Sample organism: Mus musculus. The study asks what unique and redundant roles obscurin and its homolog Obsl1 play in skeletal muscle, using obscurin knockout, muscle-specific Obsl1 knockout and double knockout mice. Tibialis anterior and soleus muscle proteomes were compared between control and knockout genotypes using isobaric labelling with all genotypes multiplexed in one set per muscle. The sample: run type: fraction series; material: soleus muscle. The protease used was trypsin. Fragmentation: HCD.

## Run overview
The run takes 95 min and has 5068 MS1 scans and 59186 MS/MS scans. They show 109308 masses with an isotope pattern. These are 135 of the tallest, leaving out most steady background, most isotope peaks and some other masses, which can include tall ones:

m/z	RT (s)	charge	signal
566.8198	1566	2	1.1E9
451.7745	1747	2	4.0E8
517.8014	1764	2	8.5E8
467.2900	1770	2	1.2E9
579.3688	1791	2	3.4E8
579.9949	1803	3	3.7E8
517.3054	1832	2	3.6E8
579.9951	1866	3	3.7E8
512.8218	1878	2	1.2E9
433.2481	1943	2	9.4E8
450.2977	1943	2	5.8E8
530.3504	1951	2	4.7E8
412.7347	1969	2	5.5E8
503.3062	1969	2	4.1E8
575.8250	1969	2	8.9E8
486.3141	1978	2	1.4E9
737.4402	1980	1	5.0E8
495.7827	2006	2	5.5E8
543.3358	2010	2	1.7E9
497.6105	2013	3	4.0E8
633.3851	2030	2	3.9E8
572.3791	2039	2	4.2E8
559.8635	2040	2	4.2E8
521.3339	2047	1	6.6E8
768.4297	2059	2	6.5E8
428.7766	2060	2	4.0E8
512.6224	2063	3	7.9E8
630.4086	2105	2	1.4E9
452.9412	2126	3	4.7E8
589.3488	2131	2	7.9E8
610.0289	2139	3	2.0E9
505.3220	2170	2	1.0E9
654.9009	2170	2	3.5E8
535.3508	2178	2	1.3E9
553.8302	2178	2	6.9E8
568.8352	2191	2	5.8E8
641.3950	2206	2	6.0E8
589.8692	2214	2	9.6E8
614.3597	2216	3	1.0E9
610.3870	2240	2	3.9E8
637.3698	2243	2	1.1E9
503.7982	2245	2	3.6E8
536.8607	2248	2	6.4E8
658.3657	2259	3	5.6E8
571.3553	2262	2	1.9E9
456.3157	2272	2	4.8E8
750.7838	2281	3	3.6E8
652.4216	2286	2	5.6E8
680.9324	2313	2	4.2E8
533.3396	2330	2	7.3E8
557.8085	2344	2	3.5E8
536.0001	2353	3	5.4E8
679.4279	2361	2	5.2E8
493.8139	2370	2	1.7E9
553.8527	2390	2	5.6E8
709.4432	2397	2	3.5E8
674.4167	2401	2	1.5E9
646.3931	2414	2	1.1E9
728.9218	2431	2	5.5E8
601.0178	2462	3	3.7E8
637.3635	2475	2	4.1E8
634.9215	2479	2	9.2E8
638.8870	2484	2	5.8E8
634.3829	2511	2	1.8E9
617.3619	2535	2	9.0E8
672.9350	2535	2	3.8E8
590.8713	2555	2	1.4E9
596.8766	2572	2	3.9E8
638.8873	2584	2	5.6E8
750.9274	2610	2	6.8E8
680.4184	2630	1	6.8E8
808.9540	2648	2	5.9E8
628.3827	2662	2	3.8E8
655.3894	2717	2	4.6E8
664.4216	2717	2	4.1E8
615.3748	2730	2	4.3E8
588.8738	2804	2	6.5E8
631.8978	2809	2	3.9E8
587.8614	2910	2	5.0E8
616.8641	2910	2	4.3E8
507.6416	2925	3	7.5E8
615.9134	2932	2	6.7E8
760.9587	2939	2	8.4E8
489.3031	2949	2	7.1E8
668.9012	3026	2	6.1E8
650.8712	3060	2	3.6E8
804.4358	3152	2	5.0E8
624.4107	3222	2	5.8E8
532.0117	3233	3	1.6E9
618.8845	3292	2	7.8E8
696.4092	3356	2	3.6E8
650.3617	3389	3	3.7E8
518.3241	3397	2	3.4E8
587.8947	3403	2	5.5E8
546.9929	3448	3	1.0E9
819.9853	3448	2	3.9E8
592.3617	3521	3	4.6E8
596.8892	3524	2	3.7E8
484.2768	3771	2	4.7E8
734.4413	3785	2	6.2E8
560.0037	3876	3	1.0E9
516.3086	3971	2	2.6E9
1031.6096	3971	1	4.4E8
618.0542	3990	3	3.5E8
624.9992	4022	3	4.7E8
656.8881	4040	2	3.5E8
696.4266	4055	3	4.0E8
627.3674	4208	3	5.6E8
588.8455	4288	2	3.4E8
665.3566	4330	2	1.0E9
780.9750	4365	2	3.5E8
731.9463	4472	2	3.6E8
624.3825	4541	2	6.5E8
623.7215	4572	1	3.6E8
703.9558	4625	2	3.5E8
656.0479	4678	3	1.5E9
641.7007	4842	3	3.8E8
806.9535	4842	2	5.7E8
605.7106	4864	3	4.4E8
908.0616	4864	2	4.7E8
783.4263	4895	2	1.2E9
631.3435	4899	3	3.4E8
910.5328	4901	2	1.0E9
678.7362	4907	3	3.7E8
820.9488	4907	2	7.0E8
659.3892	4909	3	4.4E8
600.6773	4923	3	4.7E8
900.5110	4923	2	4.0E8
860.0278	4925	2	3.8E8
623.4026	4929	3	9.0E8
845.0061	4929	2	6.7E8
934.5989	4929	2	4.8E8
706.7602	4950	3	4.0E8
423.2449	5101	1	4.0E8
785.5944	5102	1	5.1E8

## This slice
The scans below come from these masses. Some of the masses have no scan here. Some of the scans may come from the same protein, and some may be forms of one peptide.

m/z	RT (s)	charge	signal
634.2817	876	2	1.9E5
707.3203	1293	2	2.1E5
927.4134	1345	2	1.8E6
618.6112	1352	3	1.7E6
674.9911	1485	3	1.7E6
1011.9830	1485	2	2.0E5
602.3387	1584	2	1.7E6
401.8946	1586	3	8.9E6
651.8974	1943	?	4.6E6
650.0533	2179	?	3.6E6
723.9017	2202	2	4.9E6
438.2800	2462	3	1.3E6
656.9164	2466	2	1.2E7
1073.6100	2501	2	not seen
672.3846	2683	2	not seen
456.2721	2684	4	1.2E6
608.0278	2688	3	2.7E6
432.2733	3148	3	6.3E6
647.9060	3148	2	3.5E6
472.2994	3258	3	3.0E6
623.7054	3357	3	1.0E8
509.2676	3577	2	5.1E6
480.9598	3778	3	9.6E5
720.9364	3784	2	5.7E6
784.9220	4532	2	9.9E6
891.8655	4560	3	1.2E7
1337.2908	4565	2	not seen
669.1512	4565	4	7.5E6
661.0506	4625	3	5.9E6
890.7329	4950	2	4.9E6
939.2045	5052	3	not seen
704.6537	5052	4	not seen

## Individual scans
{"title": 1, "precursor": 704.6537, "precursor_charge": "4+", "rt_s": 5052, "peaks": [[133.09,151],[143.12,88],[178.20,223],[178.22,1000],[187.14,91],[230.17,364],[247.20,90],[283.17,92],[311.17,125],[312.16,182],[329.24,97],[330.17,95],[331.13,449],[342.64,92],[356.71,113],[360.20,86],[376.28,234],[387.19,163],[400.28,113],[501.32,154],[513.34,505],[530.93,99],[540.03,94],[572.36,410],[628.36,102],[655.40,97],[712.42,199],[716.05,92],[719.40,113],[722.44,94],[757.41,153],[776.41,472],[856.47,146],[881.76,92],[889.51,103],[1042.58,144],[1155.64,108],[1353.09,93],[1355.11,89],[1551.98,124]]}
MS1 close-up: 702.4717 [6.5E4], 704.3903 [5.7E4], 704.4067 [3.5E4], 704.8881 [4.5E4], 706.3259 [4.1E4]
Peak labels:
376.28 → y1 +K[TMT6plex]
513.34 → y2 +H
628.36 → y3 +D
757.41 → y4 +E
856.47 → y5 +V
1042.58 → y7 +SV
1155.64 → y8 +L
400.28 → b2 +[TMT6plex]-AV
501.32 → b3 +T
572.36 → b4 +A
719.40 → b5 +M[Oxidation]
776.41 → b6 +G
889.51 → b7 +I
655.40 → b5-CH4SO
712.42 → b6-CH4SO
230.17 → whole tag
Top candidate: [TMT6plex]-AVTAM[Oxidation]GILNTIDTLLSVVEDHK[TMT6plex] as its M+1 isotope, 0.85
Source protein: Importin-7 (Ipo7, Q9EPL8)

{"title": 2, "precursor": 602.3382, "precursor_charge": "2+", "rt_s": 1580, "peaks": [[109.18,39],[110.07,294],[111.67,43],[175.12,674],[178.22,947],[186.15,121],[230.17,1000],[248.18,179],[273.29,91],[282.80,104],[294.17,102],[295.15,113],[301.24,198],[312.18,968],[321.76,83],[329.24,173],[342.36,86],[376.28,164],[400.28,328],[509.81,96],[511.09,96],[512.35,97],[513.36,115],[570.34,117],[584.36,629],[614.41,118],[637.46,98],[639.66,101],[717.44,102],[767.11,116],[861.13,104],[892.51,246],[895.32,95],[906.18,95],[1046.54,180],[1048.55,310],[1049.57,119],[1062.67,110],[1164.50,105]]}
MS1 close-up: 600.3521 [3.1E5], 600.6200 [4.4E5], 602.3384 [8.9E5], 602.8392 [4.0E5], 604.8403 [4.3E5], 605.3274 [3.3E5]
Peak labels:
175.12 → y1 +R
312.18 → y2 +H
329.24 → b1 +[TMT6plex]-V
400.28 → b2 +A
513.36 → b3 +L
614.41 → b4 +T
892.51 → b6 +YD
295.15 → y2-NH3
301.24 → a1
110.07 → H immonium
230.17 → whole tag
Top candidate: [TMT6plex]-VALTYDHR, 0.99
Source protein: Dihydrolipoyllysine-residue succinyltransferase component of 2-oxoglutarate dehydrogenase complex, mitochondrial (Dlst, Q9D2G2)

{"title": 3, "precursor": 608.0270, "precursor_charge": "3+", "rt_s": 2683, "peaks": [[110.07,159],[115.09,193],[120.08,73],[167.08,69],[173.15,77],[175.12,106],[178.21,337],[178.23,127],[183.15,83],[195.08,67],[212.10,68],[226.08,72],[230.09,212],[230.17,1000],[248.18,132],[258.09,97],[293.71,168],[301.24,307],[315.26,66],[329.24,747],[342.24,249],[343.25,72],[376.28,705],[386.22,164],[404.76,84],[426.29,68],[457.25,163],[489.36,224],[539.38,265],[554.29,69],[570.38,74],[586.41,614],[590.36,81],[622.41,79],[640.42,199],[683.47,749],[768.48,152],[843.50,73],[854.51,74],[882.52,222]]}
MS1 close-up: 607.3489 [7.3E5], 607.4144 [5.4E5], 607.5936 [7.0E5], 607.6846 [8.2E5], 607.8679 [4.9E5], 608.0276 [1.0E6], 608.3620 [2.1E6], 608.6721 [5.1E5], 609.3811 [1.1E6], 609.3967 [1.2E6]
Peak labels:
376.28 → y1 +K[TMT6plex]
489.36 → y2 +L
586.41 → y3 +P
293.71 → y3++
683.47 → y4 +P
342.24 → y4++
843.50 → y5 +C[Carbamidomethyl]
329.24 → b1 +[TMT6plex]-V
426.29 → b2 +P
539.38 → b3 +I
640.42 → b4 +T
768.48 → b5 +Q
882.52 → b6 +N
622.41 → b4-H2O
301.24 → a1
212.10 → internal NP
230.09 → internal PC[Carbamidomethyl]-CO
258.09 → internal PC[Carbamidomethyl]
554.29 → internal PITQN
230.17 → whole tag
Top candidate: [TMT6plex]-VPITQNPC[Carbamidomethyl]PPLK[TMT6plex], 0.99
Source protein: Ig-like domain-containing protein (Q9D8L4)

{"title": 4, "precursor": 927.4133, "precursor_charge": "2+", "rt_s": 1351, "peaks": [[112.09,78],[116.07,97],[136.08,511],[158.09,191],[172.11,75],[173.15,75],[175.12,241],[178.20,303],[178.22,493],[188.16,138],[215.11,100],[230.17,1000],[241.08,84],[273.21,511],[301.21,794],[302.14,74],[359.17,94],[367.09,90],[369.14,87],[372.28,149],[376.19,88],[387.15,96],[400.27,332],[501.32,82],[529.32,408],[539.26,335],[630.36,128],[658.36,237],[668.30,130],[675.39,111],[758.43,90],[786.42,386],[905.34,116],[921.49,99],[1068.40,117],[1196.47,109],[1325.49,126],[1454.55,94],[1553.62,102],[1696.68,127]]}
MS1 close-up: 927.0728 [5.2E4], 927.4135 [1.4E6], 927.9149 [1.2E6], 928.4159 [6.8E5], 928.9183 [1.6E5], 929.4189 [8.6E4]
Peak labels:
175.12 → y1 +R
1068.40 → y9
1325.49 → y12 +ADA
1454.55 → y13 +E
400.27 → b1 +[Acetyl]-K[TMT6plex]
529.32 → b2 +E
786.42 → b5 +ADA
158.09 → y1-NH3
372.28 → a1
501.32 → a2
758.43 → a5
387.15 → internal EADA
112.09 → R-NH3 immonium
230.17 → whole tag
Top candidate: [Acetyl]-K[TMT6plex]EADANPSC[Carbamidomethyl]AGM[Oxidation]C[Carbamidomethyl]R, 0.90
Source protein: Nuclear pore complex protein Nup85 (Nup85, Q8R480)

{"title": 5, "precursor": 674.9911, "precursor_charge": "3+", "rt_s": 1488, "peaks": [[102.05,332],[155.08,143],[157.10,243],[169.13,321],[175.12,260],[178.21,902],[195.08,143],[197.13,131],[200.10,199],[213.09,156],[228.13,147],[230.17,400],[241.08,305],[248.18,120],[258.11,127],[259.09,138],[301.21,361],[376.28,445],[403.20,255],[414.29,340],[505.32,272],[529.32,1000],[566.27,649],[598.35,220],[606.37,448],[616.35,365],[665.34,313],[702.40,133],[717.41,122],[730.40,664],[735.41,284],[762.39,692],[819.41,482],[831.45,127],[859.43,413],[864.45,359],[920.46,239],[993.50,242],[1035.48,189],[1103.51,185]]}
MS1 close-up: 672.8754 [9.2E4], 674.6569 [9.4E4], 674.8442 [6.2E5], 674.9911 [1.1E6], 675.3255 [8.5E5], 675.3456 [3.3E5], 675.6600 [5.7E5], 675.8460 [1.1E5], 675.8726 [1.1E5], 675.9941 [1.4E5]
Peak labels:
175.12 → y1 +R
403.20 → y3 +NN
566.27 → y4 +Y
665.34 → y5 +V
762.39 → y6 +P
819.41 → y7 +G
920.46 → y8 +T
1035.48 → y9 +D
301.21 → b1 +[TMT6plex]-A
414.29 → b2 +I
529.32 → b3 +D
616.35 → b4 +S
730.40 → b5 +N
859.43 → b6 +E
1103.51 → b8 +ED
598.35 → b4-H2O
702.40 → a5
831.45 → a6
155.08 → internal GP
169.13 → internal PV-CO
197.13 → internal PV
241.08 → internal EE-H2O
259.09 → internal EE
102.05 → E immonium
230.17 → whole tag
Top candidate: [TMT6plex]-AIDSNEEDTGPVYNNR, 0.99
Source protein: Voltage-dependent L-type calcium channel subunit alpha-1S (Cacna1s, Q02789)

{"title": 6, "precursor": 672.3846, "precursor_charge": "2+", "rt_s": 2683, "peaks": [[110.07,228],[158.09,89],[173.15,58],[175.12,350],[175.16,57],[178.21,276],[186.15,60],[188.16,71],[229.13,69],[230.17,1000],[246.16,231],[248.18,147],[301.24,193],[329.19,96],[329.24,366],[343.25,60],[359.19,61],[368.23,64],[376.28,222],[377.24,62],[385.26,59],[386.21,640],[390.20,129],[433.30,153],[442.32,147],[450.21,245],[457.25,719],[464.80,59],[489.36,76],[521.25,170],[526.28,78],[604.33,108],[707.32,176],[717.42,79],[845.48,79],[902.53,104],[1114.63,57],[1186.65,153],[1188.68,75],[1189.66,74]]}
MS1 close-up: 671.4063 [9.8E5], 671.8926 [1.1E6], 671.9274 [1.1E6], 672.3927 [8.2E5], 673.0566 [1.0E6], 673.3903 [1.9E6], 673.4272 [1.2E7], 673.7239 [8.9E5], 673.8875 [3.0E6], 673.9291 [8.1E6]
Peak labels:
175.12 → y1 +R
385.26 → y3 +PL
390.20 → b1 +[TMT6plex]-C[Carbamidomethyl]
604.33 → b3 +LT
717.42 → b4 +L
845.48 → b5 +Q
158.09 → y1-NH3
368.23 → y3-NH3
230.17 → whole tag
Top candidate: [TMT6plex]-C[Carbamidomethyl]LTLQNPLR, 0.85
Source protein: Voltage-dependent L-type calcium channel subunit alpha-1S (Cacna1s, Q02789)

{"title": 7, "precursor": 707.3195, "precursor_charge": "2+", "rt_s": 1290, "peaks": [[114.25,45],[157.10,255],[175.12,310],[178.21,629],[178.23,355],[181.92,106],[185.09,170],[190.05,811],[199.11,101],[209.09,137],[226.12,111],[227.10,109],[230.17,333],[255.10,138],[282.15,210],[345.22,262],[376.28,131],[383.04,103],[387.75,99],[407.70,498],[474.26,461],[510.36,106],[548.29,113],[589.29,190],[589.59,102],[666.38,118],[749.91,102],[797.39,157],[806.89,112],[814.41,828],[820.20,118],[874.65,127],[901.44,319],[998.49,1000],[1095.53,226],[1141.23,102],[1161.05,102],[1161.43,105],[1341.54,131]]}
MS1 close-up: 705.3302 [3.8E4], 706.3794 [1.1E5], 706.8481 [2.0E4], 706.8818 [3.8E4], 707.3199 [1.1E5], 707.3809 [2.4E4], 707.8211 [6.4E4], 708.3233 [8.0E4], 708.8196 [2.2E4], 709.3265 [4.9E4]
Peak labels:
175.12 → y1 +R
345.22 → y3 +GL
474.26 → y4 +E
589.29 → y5 +D
814.41 → y7 +PQ
407.70 → y7++
901.44 → y8 +S
998.49 → y9 +P
1095.53 → y10 +P
190.05 → b1 +[Acetyl]-M[Oxidation]
255.10 → b2-CH4SO
157.10 → internal PS-CO
185.09 → internal PS
199.11 → internal EP-CO
209.09 → internal EP-H2O
226.12 → internal PQ
227.10 → internal EP
282.15 → internal PPS
Top candidate: [Acetyl]-M[Oxidation]EPPSPQDEGLR, 0.99
Source protein: Voltage-dependent L-type calcium channel subunit alpha-1S (Cacna1s, Q02789)

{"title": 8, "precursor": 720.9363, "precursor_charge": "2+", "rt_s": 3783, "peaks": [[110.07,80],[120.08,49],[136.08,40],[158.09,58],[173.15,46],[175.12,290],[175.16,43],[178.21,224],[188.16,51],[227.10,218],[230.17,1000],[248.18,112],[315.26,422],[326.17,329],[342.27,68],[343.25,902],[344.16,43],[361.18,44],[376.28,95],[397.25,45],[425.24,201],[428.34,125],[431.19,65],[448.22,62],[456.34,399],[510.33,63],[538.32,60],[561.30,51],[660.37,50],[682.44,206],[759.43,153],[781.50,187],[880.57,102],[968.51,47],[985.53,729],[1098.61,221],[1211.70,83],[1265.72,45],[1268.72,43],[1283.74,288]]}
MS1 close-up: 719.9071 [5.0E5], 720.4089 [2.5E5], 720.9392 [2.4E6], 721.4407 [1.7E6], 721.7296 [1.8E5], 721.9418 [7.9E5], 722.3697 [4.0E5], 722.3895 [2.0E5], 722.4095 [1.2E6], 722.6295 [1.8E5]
Peak labels:
175.12 → y1 +R
361.18 → y3 +GE
448.22 → y4 +S
561.30 → y5 +L
660.37 → y6 +V
759.43 → y7 +V
985.53 → y9 +PE
1098.61 → y10 +I
343.25 → b1 +[TMT6plex]-L
456.34 → b2 +I
682.44 → b4 +PE
781.50 → b5 +V
880.57 → b6 +V
158.09 → y1-NH3
344.16 → y3-NH3
431.19 → y4-NH3
968.51 → y9-NH3
315.26 → a1
428.34 → a2
227.10 → internal PE
326.17 → internal PEV
425.24 → internal PEVV
538.32 → internal PEVVL
230.17 → whole tag
Top candidate: [TMT6plex]-LIPEVVLSGER, 0.99
Source protein: Integrin alpha-7 (Itga7, Q61738)

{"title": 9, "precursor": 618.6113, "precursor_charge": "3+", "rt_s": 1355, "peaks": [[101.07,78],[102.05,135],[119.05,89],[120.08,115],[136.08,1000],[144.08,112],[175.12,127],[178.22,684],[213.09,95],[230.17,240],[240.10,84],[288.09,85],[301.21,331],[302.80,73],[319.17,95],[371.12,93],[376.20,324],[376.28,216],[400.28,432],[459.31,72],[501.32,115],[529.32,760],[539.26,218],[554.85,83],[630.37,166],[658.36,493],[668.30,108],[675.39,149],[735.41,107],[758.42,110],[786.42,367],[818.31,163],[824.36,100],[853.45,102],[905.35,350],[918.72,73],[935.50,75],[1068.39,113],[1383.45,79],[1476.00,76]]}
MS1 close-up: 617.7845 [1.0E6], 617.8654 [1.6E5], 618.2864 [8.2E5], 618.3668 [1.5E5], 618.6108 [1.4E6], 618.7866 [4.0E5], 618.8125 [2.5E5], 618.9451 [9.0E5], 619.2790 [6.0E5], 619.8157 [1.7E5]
The same neutral mass as scan 4, in a different charge state and at about the same time. The peaks in common include scan 4's b1, b2, b5, y1 and y9.
Peak labels:
175.12 → y1 +R
1068.39 → y9
400.28 → b1 +[Acetyl]-K[TMT6plex]
529.32 → b2 +E
786.42 → b5 +ADA
501.32 → a2
758.42 → a5
102.05 → E immonium
230.17 → whole tag
Top candidate: [Acetyl]-K[TMT6plex]EADANPSC[Carbamidomethyl]AGM[Oxidation]C[Carbamidomethyl]R, 0.90
Source protein: Nuclear pore complex protein Nup85 (Nup85, Q8R480)

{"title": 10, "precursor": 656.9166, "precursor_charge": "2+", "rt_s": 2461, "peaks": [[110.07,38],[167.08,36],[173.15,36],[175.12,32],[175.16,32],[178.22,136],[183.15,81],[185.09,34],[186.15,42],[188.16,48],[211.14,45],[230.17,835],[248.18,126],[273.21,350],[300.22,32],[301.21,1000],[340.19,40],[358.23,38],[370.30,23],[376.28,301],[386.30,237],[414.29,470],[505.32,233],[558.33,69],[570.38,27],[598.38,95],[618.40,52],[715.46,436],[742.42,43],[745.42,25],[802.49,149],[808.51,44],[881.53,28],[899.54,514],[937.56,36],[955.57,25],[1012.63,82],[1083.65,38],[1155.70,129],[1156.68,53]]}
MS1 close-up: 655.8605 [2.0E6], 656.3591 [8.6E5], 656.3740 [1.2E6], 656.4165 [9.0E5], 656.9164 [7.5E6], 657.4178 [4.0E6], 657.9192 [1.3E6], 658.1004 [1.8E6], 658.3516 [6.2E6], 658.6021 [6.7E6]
Peak labels:
376.28 → y1 +K[TMT6plex]
505.32 → y2 +E
618.40 → y3 +I
715.46 → y4 +P
358.23 → y4++
802.49 → y5 +S
899.54 → y6 +P
1012.63 → y7 +L
301.21 → b1 +[TMT6plex]-A
414.29 → b2 +L
598.38 → b4 +PS
808.51 → b6 +PI
937.56 → b7 +E
881.53 → y6-H2O
273.21 → a1
386.30 → a2
570.38 → a4
167.08 → internal PS-H2O
183.15 → internal LP-CO
185.09 → internal PS
211.14 → internal LP
340.19 → internal PIE
230.17 → whole tag
Top candidate: [TMT6plex]-ALPSPIEK[TMT6plex], 0.99
Source protein: Ig-like domain-containing protein (Q9D8L4)

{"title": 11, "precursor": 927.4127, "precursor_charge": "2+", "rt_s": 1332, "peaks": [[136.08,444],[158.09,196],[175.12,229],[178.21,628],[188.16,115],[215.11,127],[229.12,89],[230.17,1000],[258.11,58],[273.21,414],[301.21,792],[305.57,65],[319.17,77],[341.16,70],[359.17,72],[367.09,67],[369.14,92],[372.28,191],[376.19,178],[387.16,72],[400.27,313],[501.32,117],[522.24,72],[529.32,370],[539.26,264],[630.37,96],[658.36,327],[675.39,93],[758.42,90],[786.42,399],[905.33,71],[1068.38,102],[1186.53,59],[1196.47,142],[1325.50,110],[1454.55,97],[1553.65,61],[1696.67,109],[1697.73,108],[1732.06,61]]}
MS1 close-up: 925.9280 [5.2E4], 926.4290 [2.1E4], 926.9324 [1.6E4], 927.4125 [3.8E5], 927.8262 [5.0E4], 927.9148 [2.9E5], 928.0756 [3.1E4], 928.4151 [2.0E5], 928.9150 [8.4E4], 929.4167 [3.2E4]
Same precursor as scan 4 and at about the same time. Shared peaks include that scan's b1, b2, b5, y1, y9, y12 and y13.
Peak labels:
175.12 → y1 +R
1068.38 → y9
1325.50 → y12 +ADA
1454.55 → y13 +E
400.27 → b1 +[Acetyl]-K[TMT6plex]
529.32 → b2 +E
786.42 → b5 +ADA
158.09 → y1-NH3
372.28 → a1
501.32 → a2
758.42 → a5
258.11 → internal ADA
230.17 → whole tag
Top candidate: [Acetyl]-K[TMT6plex]EADANPSC[Carbamidomethyl]AGM[Oxidation]C[Carbamidomethyl]R, 0.90
Source protein: Nuclear pore complex protein Nup85 (Nup85, Q8R480)

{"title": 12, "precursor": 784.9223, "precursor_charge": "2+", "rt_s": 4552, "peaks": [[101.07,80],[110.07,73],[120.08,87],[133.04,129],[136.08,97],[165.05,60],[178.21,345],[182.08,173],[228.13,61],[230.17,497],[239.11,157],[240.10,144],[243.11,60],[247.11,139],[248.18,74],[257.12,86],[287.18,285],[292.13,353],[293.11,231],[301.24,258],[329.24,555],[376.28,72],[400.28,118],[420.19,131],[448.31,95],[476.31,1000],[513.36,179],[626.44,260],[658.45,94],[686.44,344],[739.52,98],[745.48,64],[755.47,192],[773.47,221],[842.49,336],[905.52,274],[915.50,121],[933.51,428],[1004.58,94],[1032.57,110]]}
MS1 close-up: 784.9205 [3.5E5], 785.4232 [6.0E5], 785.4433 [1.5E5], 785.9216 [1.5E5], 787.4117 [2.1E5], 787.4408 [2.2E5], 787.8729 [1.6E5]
Peak labels:
182.08 → y1 +Y
329.24 → b1 +[TMT6plex]-V
476.31 → b2 +F
686.44 → b4 +PL
773.47 → b5 +S
933.51 → b6 +C[Carbamidomethyl]
1032.57 → b7 +V
292.13 → y2-H2O
293.11 → y2-NH3
420.19 → y3-H2O
755.47 → b5-H2O
915.50 → b6-H2O
301.24 → a1
448.31 → a2
658.45 → a4
745.48 → a5
905.52 → a6
1004.58 → a7
228.13 → internal VQ
257.12 → internal QQ
101.07 → Q immonium
120.08 → F immonium
133.04 → C(cam) immonium
136.08 → Y immonium
230.17 → whole tag
Top candidate: [TMT6plex]-VFPLSC[Carbamidomethyl]VVQQY, 0.99
Source protein: Mannose-6-phosphate isomerase (Mpi, Q924M7)

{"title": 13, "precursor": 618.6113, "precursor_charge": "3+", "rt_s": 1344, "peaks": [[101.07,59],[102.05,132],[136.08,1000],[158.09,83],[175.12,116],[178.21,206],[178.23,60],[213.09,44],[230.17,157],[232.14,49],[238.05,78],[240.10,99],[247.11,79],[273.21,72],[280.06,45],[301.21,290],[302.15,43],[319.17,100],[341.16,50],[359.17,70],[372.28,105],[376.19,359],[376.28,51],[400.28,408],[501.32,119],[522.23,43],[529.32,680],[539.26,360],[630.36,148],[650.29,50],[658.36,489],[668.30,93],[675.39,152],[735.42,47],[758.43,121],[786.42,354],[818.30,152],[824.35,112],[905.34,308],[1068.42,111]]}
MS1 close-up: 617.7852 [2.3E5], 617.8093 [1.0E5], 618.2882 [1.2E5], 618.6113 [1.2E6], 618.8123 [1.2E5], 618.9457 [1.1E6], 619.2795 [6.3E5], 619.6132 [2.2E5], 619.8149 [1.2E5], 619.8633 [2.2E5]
Same precursor as scan 9 and at about the same time. Recurring here: that scan's b1, b2, b5 and y1.
Peak labels:
175.12 → y1 +R
400.28 → b1 +[Acetyl]-K[TMT6plex]
529.32 → b2 +E
786.42 → b5 +ADA
158.09 → y1-NH3
372.28 → a1
501.32 → a2
758.43 → a5
102.05 → E immonium
230.17 → whole tag
Top candidate: [Acetyl]-K[TMT6plex]EADANPSC[Carbamidomethyl]AGM[Oxidation]C[Carbamidomethyl]R, 0.90
Source protein: Nuclear pore complex protein Nup85 (Nup85, Q8R480)

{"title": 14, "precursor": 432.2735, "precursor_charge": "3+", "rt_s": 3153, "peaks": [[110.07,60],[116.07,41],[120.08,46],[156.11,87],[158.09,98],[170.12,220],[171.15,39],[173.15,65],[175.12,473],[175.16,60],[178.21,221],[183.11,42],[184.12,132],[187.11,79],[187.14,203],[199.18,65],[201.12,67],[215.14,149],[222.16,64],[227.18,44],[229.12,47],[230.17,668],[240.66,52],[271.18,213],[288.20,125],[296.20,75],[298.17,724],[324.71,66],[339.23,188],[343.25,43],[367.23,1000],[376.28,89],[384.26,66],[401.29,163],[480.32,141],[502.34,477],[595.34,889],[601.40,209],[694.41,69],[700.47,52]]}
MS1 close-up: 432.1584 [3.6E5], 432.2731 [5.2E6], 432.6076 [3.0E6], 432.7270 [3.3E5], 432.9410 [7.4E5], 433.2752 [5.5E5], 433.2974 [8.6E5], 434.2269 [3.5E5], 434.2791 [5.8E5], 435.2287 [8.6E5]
Peak labels:
175.12 → y1 +R
288.20 → y2 +L
401.29 → y3 +L
502.34 → y4 +T
601.40 → y5 +V
700.47 → y6 +V
367.23 → b1 +[TMT6plex]-H
184.12 → b1++
480.32 → b2 +L
240.66 → b2++
595.34 → b3 +D
298.17 → b3++
694.41 → b4 +V
158.09 → y1-NH3
271.18 → y2-NH3
384.26 → y3-NH3
339.23 → a1
183.11 → internal VT-H2O
187.14 → internal TL-CO
199.18 → internal LL-CO
201.12 → internal VT
215.14 → internal TL
227.18 → internal LL
229.12 → internal LD
110.07 → H immonium
230.17 → whole tag
Top candidate: [TMT6plex]-HLDVVTLLR, 0.99
Source protein: Voltage-dependent L-type calcium channel subunit alpha-1S (Cacna1s, Q02789) (or a close relative)

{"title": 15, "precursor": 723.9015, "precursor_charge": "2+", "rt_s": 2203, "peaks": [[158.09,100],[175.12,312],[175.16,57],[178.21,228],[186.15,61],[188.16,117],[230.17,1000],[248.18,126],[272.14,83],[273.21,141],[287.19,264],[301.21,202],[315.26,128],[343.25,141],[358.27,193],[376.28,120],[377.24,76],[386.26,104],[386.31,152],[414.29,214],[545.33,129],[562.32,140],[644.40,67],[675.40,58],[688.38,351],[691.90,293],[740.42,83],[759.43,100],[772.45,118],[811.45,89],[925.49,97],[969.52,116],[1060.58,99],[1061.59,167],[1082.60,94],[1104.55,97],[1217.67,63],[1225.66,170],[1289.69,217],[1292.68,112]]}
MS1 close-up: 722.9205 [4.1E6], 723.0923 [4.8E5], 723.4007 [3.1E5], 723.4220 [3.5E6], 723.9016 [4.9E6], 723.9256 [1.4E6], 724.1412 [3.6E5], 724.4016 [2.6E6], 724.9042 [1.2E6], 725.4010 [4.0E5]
Peak labels:
175.12 → y1 +R
688.38 → y6
1104.55 → y10
343.25 → b1 +[TMT6plex]-I
414.29 → b2 +A
545.33 → b3 +M
644.40 → b4 +V
759.43 → b5 +D
158.09 → y1-NH3
272.14 → y2-NH3
315.26 → a1
230.17 → whole tag
Top candidate: [TMT6plex]-IAMVDGTQINR, 0.99
Source protein: Voltage-dependent L-type calcium channel subunit alpha-1S (Cacna1s, Q02789)

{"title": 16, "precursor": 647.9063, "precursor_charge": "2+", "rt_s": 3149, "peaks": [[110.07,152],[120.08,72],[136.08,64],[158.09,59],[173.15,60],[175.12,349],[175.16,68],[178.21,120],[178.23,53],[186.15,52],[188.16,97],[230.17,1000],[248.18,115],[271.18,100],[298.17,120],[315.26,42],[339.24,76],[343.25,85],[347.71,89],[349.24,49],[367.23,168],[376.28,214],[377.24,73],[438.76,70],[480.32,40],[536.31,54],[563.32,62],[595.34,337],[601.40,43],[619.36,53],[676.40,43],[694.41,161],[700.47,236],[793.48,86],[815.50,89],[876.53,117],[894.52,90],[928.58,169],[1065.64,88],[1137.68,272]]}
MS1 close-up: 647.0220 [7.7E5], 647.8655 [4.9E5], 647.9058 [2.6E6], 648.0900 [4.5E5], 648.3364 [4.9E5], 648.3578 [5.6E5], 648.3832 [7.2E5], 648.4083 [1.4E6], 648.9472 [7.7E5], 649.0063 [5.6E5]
The same neutral mass as scan 14, in a different charge state and at about the same time. Recurring here: scan 14's b1, b2, b3, b4, y1, y5 and y6.
Peak labels:
175.12 → y1 +R
601.40 → y5
700.47 → y6 +V
815.50 → y7 +D
928.58 → y8 +L
367.23 → b1 +[TMT6plex]-H
480.32 → b2 +L
595.34 → b3 +D
694.41 → b4 +V
347.71 → b4++
793.48 → b5 +V
894.52 → b6 +T
158.09 → y1-NH3
271.18 → y2-NH3
676.40 → b4-H2O
438.76 → b6-H2O++
339.24 → a1
110.07 → H immonium
230.17 → whole tag
Top candidate: [TMT6plex]-HLDVVTLLR, 0.99
Source protein: Voltage-dependent L-type calcium channel subunit alpha-1S (Cacna1s, Q02789) (or a close relative)

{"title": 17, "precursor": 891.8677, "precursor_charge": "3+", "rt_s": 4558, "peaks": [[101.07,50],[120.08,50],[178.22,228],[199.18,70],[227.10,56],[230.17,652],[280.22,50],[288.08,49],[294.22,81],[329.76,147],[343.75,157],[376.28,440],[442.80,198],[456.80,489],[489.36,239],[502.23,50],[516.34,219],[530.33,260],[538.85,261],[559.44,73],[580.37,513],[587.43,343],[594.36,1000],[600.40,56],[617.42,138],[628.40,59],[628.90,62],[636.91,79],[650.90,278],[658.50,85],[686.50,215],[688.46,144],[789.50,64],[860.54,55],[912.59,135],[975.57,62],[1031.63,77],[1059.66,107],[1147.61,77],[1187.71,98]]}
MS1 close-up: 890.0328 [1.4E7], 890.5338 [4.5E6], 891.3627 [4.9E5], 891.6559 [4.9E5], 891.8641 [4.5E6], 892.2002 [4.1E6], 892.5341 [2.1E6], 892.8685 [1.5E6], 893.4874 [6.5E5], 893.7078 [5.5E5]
Peak labels:
376.28 → y1 +K[TMT6plex]
489.36 → y2 +L
617.42 → y3 +Q
688.46 → y4 +A
789.50 → y5 +T
860.54 → y6 +A
975.57 → y7 +D
1147.61 → y9 +GD
587.43 → b1 +[TMT6plex]-K[TMT6plex]
294.22 → b1++
686.50 → b2 +V
343.75 → b2++
912.59 → b4 +PE
456.80 → b4++
1059.66 → b5 +F
530.33 → b5++
1187.71 → b6 +Q
594.36 → b6++
650.90 → b7++ +L
600.40 → y3-NH3
559.44 → a1
658.50 → a2
227.10 → internal PE
288.08 → internal GDD
502.23 → internal PEFQ
101.07 → Q immonium
120.08 → F immonium
230.17 → whole tag
Top candidate: [TMT6plex]-K[TMT6plex]VPEFQLLIGDDATAQLK[TMT6plex], 0.99
Source protein: Mannose-6-phosphate isomerase (Mpi, Q924M7)

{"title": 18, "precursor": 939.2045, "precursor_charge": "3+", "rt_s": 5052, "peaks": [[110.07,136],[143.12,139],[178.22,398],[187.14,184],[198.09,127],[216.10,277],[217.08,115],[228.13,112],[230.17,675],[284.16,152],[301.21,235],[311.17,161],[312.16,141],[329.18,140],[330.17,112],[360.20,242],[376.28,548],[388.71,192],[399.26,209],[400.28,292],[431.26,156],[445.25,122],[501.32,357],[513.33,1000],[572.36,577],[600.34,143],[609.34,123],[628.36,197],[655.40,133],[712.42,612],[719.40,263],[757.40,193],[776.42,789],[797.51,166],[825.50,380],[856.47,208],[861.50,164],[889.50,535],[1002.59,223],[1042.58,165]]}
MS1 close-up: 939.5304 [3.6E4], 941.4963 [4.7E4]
Peak labels:
376.28 → y1 +K[TMT6plex]
513.33 → y2 +H
628.36 → y3 +D
757.40 → y4 +E
856.47 → y5 +V
1042.58 → y7 +SV
301.21 → b1 +[TMT6plex]-A
400.28 → b2 +V
501.32 → b3 +T
572.36 → b4 +A
719.40 → b5 +M[Oxidation]
776.42 → b6 +G
889.50 → b7 +I
1002.59 → b8 +L
655.40 → b5-CH4SO
712.42 → b6-CH4SO
825.50 → b7-CH4SO
861.50 → a7
198.09 → internal NT-H2O
216.10 → internal NT
217.08 → internal DT
228.13 → internal LN
311.17 → internal LNT-H2O
312.16 → internal TID-H2O
329.18 → internal LNT
330.17 → internal TID
399.26 → internal LSVV
110.07 → H immonium
230.17 → whole tag
Top candidate: [TMT6plex]-AVTAM[Oxidation]GILNTIDTLLSVVEDHK[TMT6plex] as its M+1 isotope, 0.90
Source protein: Importin-7 (Ipo7, Q9EPL8)

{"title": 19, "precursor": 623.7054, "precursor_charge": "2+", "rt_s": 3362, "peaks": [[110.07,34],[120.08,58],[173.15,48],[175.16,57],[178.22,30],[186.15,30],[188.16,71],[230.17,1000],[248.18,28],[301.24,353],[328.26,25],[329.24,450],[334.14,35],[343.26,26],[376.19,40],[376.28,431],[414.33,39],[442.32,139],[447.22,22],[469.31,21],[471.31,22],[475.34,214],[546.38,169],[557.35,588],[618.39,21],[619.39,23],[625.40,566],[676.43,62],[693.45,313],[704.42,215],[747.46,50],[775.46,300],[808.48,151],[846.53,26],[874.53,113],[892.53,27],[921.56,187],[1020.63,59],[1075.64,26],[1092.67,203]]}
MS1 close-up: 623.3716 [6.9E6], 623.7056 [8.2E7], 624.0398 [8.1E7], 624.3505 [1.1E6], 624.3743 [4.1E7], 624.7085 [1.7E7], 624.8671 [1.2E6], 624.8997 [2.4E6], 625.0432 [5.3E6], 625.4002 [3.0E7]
Peak labels: no assignments
Top candidate: unassigned

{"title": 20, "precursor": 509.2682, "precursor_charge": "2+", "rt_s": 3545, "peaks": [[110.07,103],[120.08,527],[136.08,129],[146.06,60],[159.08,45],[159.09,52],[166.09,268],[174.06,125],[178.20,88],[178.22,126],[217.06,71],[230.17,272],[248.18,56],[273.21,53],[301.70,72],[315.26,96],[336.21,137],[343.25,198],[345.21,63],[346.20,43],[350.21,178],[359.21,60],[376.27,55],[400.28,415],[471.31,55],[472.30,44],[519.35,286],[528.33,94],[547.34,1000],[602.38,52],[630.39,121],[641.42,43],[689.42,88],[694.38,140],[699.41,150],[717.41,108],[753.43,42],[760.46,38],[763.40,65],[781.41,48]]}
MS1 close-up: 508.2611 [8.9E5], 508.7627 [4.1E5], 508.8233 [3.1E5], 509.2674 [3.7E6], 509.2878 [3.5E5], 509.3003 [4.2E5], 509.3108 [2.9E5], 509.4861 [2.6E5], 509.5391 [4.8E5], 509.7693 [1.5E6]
Peak labels:
166.09 → y1 +F
343.25 → b1 +[TMT6plex]-L
400.28 → b2 +G
547.34 → b3 +F
694.38 → b4 +M[Oxidation]
781.41 → b5 +S
763.40 → b5-H2O
315.26 → a1
519.35 → a3
159.08 → internal SA
120.08 → F immonium
230.17 → whole tag
Top candidate: [TMT6plex]-LGFM[Oxidation]SAF, 0.99
Source protein: Dihydrolipoyllysine-residue succinyltransferase component of 2-oxoglutarate dehydrogenase complex, mitochondrial (Dlst, Q9D2G2)

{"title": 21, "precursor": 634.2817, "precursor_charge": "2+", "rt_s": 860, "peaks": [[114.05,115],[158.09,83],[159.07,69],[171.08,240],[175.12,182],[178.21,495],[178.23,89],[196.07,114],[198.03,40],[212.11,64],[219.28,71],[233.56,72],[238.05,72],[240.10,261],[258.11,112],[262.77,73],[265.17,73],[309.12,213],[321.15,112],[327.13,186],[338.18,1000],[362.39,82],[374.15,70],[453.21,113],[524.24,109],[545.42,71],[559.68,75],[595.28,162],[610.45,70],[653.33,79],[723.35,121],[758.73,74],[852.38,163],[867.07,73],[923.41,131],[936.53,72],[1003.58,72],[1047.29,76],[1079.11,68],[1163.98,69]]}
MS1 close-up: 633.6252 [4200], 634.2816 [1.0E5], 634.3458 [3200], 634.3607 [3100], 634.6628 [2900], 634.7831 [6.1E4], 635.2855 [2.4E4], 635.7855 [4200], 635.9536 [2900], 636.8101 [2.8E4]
Peak labels:
175.12 → y1 +R
338.18 → y2 +Y
453.21 → y3 +D
524.24 → y4 +A
595.28 → y5 +A
723.35 → y6 +Q
852.38 → y7 +E
923.41 → y8 +A
114.05 → b1 +[Acetyl]-A
171.08 → b2 +G
258.11 → b3 +S
158.09 → y1-NH3
321.15 → y2-NH3
240.10 → b3-H2O
327.13 → b4-H2O
159.07 → internal SA
Top candidate: [Acetyl]-AGSSAEQAADYR, 0.99
Source protein: Cysteine--tRNA ligase, cytoplasmic (Cars1, Q9ER72)

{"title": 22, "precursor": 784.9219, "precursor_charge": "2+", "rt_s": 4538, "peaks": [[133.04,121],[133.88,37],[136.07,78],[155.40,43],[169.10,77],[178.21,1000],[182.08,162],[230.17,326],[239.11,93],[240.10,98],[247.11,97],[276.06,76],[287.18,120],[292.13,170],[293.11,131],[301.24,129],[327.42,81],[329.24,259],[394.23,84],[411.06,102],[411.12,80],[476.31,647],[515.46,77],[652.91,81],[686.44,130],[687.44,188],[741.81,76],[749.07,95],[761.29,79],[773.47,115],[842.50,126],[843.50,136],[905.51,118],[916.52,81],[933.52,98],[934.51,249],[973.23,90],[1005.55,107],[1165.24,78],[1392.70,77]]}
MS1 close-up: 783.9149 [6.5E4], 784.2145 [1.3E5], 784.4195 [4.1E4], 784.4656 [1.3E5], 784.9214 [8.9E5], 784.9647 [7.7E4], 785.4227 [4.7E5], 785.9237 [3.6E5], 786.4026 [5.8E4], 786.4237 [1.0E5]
Same precursor as scan 12 and at about the same time. Recurring here: scan 12's b1, b2, b4, b5 and y1.
Peak labels:
182.08 → y1 +Y
329.24 → b1 +[TMT6plex]-V
476.31 → b2 +F
686.44 → b4 +PL
773.47 → b5 +S
292.13 → y2-H2O
293.11 → y2-NH3
301.24 → a1
133.04 → C(cam) immonium
136.07 → Y immonium
230.17 → whole tag
Top candidate: [TMT6plex]-VFPLSC[Carbamidomethyl]VVQQY, 0.99
Source protein: Mannose-6-phosphate isomerase (Mpi, Q924M7)

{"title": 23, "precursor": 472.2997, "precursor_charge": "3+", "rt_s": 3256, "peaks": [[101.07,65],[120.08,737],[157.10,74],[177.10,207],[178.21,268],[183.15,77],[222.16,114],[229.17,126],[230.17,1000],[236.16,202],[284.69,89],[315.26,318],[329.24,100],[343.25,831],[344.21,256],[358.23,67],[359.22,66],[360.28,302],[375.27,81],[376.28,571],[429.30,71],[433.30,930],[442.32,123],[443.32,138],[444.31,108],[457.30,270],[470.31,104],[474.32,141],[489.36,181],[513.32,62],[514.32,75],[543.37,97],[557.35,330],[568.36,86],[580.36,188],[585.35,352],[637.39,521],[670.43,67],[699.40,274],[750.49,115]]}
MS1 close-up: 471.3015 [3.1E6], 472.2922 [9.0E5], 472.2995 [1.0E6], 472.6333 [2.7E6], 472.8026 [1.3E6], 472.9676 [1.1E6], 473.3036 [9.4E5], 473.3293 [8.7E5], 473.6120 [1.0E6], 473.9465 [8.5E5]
Peak labels:
376.28 → y1 +K[TMT6plex]
433.30 → y2 +G
580.36 → y3 +F
637.39 → y4 +G
343.25 → b1 +[TMT6plex]-I
568.36 → b3 +QP
315.26 → a1
443.32 → a2
101.07 → Q immonium
120.08 → F immonium
230.17 → whole tag
Top candidate: [TMT6plex]-IQPPLGFGK[TMT6plex], 0.99
Source protein: Voltage-dependent L-type calcium channel subunit alpha-1S (Cacna1s, Q02789) (or a close relative)

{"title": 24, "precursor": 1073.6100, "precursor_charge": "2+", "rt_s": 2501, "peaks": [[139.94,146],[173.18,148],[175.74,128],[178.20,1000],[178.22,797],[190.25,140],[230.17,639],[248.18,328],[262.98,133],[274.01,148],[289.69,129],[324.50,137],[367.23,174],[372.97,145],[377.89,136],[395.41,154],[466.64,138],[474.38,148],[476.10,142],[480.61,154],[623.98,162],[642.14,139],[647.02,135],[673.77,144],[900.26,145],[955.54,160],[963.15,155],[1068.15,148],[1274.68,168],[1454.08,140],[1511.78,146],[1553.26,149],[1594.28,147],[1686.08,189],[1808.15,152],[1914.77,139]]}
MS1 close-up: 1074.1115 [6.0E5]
Peak labels: no assignments
Top candidate: no peptide assigned

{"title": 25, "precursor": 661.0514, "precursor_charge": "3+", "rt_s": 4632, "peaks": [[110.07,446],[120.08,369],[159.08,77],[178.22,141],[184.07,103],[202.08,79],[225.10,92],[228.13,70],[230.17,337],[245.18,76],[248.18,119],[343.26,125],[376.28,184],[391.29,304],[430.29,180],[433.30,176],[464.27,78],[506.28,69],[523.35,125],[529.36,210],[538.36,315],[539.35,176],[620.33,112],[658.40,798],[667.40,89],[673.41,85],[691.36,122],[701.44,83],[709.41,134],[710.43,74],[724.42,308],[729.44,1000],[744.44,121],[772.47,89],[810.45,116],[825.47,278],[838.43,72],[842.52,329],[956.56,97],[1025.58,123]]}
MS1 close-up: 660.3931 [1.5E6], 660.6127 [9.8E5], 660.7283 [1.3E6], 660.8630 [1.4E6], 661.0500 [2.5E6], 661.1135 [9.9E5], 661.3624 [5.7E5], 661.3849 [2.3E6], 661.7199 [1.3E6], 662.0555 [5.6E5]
Peak labels: no assignments
Top candidate: unknown

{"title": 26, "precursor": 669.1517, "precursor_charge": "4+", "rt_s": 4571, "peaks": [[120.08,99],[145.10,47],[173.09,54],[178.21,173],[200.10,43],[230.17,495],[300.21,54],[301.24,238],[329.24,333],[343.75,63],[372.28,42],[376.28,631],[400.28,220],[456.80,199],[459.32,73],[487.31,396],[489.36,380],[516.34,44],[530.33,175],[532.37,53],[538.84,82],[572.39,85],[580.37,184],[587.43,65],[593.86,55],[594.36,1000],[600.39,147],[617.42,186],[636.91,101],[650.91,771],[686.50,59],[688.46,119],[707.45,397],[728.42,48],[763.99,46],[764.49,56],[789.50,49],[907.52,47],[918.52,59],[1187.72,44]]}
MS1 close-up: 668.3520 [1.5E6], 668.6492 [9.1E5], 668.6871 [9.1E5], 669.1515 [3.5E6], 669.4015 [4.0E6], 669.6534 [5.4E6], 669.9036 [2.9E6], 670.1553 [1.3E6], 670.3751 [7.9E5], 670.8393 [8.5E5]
The same neutral mass as scan 17, in a different charge state and at about the same time. The peaks in common include scan 17's b6, b6++, b7++, y1, y2, y3, y4 and y5.
Peak labels:
376.28 → y1 +K[TMT6plex]
489.36 → y2 +L
617.42 → y3 +Q
688.46 → y4 +A
789.50 → y5 +T
587.43 → b1 +[TMT6plex]-K[TMT6plex]
686.50 → b2 +V
343.75 → b2++
456.80 → b4++ +PE
530.33 → b5++ +F
1187.72 → b6 +Q
594.36 → b6++
650.91 → b7++ +L
707.45 → b8++ +L
763.99 → b9++ +I
907.52 → b12++ +GDD
600.39 → y3-NH3
145.10 → internal AT-CO
173.09 → internal AT
200.10 → internal AQ
120.08 → F immonium
230.17 → whole tag
764.49 → b9++ 13C
Top candidate: [TMT6plex]-K[TMT6plex]VPEFQLLIGDDATAQLK[TMT6plex], 0.99
Source protein: Mannose-6-phosphate isomerase (Mpi, Q924M7)

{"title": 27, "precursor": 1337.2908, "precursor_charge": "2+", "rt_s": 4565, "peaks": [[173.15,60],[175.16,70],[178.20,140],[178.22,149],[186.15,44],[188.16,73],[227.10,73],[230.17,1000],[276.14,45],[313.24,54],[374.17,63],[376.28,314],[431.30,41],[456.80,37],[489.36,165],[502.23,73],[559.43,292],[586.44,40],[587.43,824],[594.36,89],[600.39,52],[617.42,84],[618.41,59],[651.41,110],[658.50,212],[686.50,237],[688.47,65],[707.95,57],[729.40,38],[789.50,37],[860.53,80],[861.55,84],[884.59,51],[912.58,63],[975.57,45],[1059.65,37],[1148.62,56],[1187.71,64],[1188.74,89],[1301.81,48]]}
The same neutral mass as scan 26, in a different charge state and at about the same time. Recurring here: that scan's b1, b2, b6, y1, y2, y3, y4 and y5.
Peak labels:
376.28 → y1 +K[TMT6plex]
489.36 → y2 +L
617.42 → y3 +Q
688.47 → y4 +A
789.50 → y5 +T
860.53 → y6 +A
975.57 → y7 +D
587.43 → b1 +[TMT6plex]-K[TMT6plex]
686.50 → b2 +V
912.58 → b4 +PE
1059.65 → b5 +F
1187.71 → b6 +Q
600.39 → y3-NH3
559.43 → a1
658.50 → a2
227.10 → internal PE
276.14 → internal FQ
374.17 → internal PEF
502.23 → internal PEFQ
230.17 → whole tag
Top candidate: [TMT6plex]-K[TMT6plex]VPEFQLLIGDDATAQLK[TMT6plex], 0.99
Source protein: Mannose-6-phosphate isomerase (Mpi, Q924M7)

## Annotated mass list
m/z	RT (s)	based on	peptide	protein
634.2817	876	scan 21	[Acetyl]-AGSSAEQAADYR	Cars1
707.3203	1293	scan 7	[Acetyl]-M[Oxidation]EPPSPQDEGLR	Cacna1s
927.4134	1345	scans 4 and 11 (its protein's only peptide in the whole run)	[Acetyl]-K[TMT6plex]EADANPSC[Carbamidomethyl]AGM[Oxidation]C[Carbamidomethyl]R	Nup85 (rests on one peptide)
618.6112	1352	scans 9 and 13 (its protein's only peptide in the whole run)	[Acetyl]-K[TMT6plex]EADANPSC[Carbamidomethyl]AGM[Oxidation]C[Carbamidomethyl]R	Nup85 (rests on one peptide)
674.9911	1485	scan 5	[TMT6plex]-AIDSNEEDTGPVYNNR	Cacna1s
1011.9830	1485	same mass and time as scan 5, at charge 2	[TMT6plex]-AIDSNEEDTGPVYNNR	Cacna1s
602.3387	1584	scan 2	[TMT6plex]-VALTYDHR	Dlst
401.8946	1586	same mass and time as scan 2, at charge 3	[TMT6plex]-VALTYDHR	Dlst
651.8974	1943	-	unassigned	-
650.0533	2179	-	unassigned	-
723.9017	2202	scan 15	[TMT6plex]-IAMVDGTQINR	Cacna1s
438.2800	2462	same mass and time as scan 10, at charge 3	[TMT6plex]-ALPSPIEK[TMT6plex]	Ig-like domain-containing protein (Q9D8L4)
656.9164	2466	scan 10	[TMT6plex]-ALPSPIEK[TMT6plex]	Ig-like domain-containing protein (Q9D8L4)
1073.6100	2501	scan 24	unassigned	-
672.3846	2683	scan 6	[TMT6plex]-C[Carbamidomethyl]LTLQNPLR	Cacna1s
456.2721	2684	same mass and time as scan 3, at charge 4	[TMT6plex]-VPITQNPC[Carbamidomethyl]PPLK[TMT6plex]	Ig-like domain-containing protein (Q9D8L4)
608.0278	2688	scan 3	[TMT6plex]-VPITQNPC[Carbamidomethyl]PPLK[TMT6plex]	Ig-like domain-containing protein (Q9D8L4)
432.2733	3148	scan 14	[TMT6plex]-HLDVVTLLR	Cacna1s (or a close relative)
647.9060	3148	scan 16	[TMT6plex]-HLDVVTLLR	Cacna1s (or a close relative)
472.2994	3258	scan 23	[TMT6plex]-IQPPLGFGK[TMT6plex]	Cacna1s (or a close relative)
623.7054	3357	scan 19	unassigned	-
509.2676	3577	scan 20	[TMT6plex]-LGFM[Oxidation]SAF	Dlst
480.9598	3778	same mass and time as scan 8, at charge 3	[TMT6plex]-LIPEVVLSGER	Itga7
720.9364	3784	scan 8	[TMT6plex]-LIPEVVLSGER	Itga7
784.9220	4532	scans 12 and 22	[TMT6plex]-VFPLSC[Carbamidomethyl]VVQQY	Mpi
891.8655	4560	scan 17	[TMT6plex]-K[TMT6plex]VPEFQLLIGDDATAQLK[TMT6plex]	Mpi
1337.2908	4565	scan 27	[TMT6plex]-K[TMT6plex]VPEFQLLIGDDATAQLK[TMT6plex]	Mpi
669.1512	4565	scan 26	[TMT6plex]-K[TMT6plex]VPEFQLLIGDDATAQLK[TMT6plex]	Mpi
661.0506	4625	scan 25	unassigned	-
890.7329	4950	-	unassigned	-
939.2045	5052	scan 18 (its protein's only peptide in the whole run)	[TMT6plex]-AVTAM[Oxidation]GILNTIDTLLSVVEDHK[TMT6plex] as its M+1 isotope	Ipo7 (rests on one peptide)
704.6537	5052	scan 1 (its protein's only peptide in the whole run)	[TMT6plex]-AVTAM[Oxidation]GILNTIDTLLSVVEDHK[TMT6plex] as its M+1 isotope	Ipo7 (rests on one peptide)

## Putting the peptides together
- Scans 2 and 20: 2 peptides of Dihydrolipoyllysine-residue succinyltransferase component of 2-oxoglutarate dehydrogenase complex, mitochondrial (Dlst, Q9D2G2). These scans cover residues 279-285 and 419-426 of its 454 residues.
- Scans 3 and 10: 2 peptides of Ig-like domain-containing protein (Q9D8L4). These scans cover residues 239-250 and 353-360 of its 473 residues.
- Scans 5, 6, 7, 14, 15, 16 and 23: 6 peptides of Voltage-dependent L-type calcium channel subunit alpha-1S (Cacna1s, Q02789). These scans cover residues 1-12, 33-41, 1023-1038, 1292-1302, 1419-1427 and 1429-1437 of its 1852 residues. 2 of the peptides could also come from a close relative.
- Scans 12, 17, 22, 26 and 27: 2 peptides of Mannose-6-phosphate isomerase (Mpi, Q924M7). These scans cover residues 6-16 and 163-180 of its 423 residues.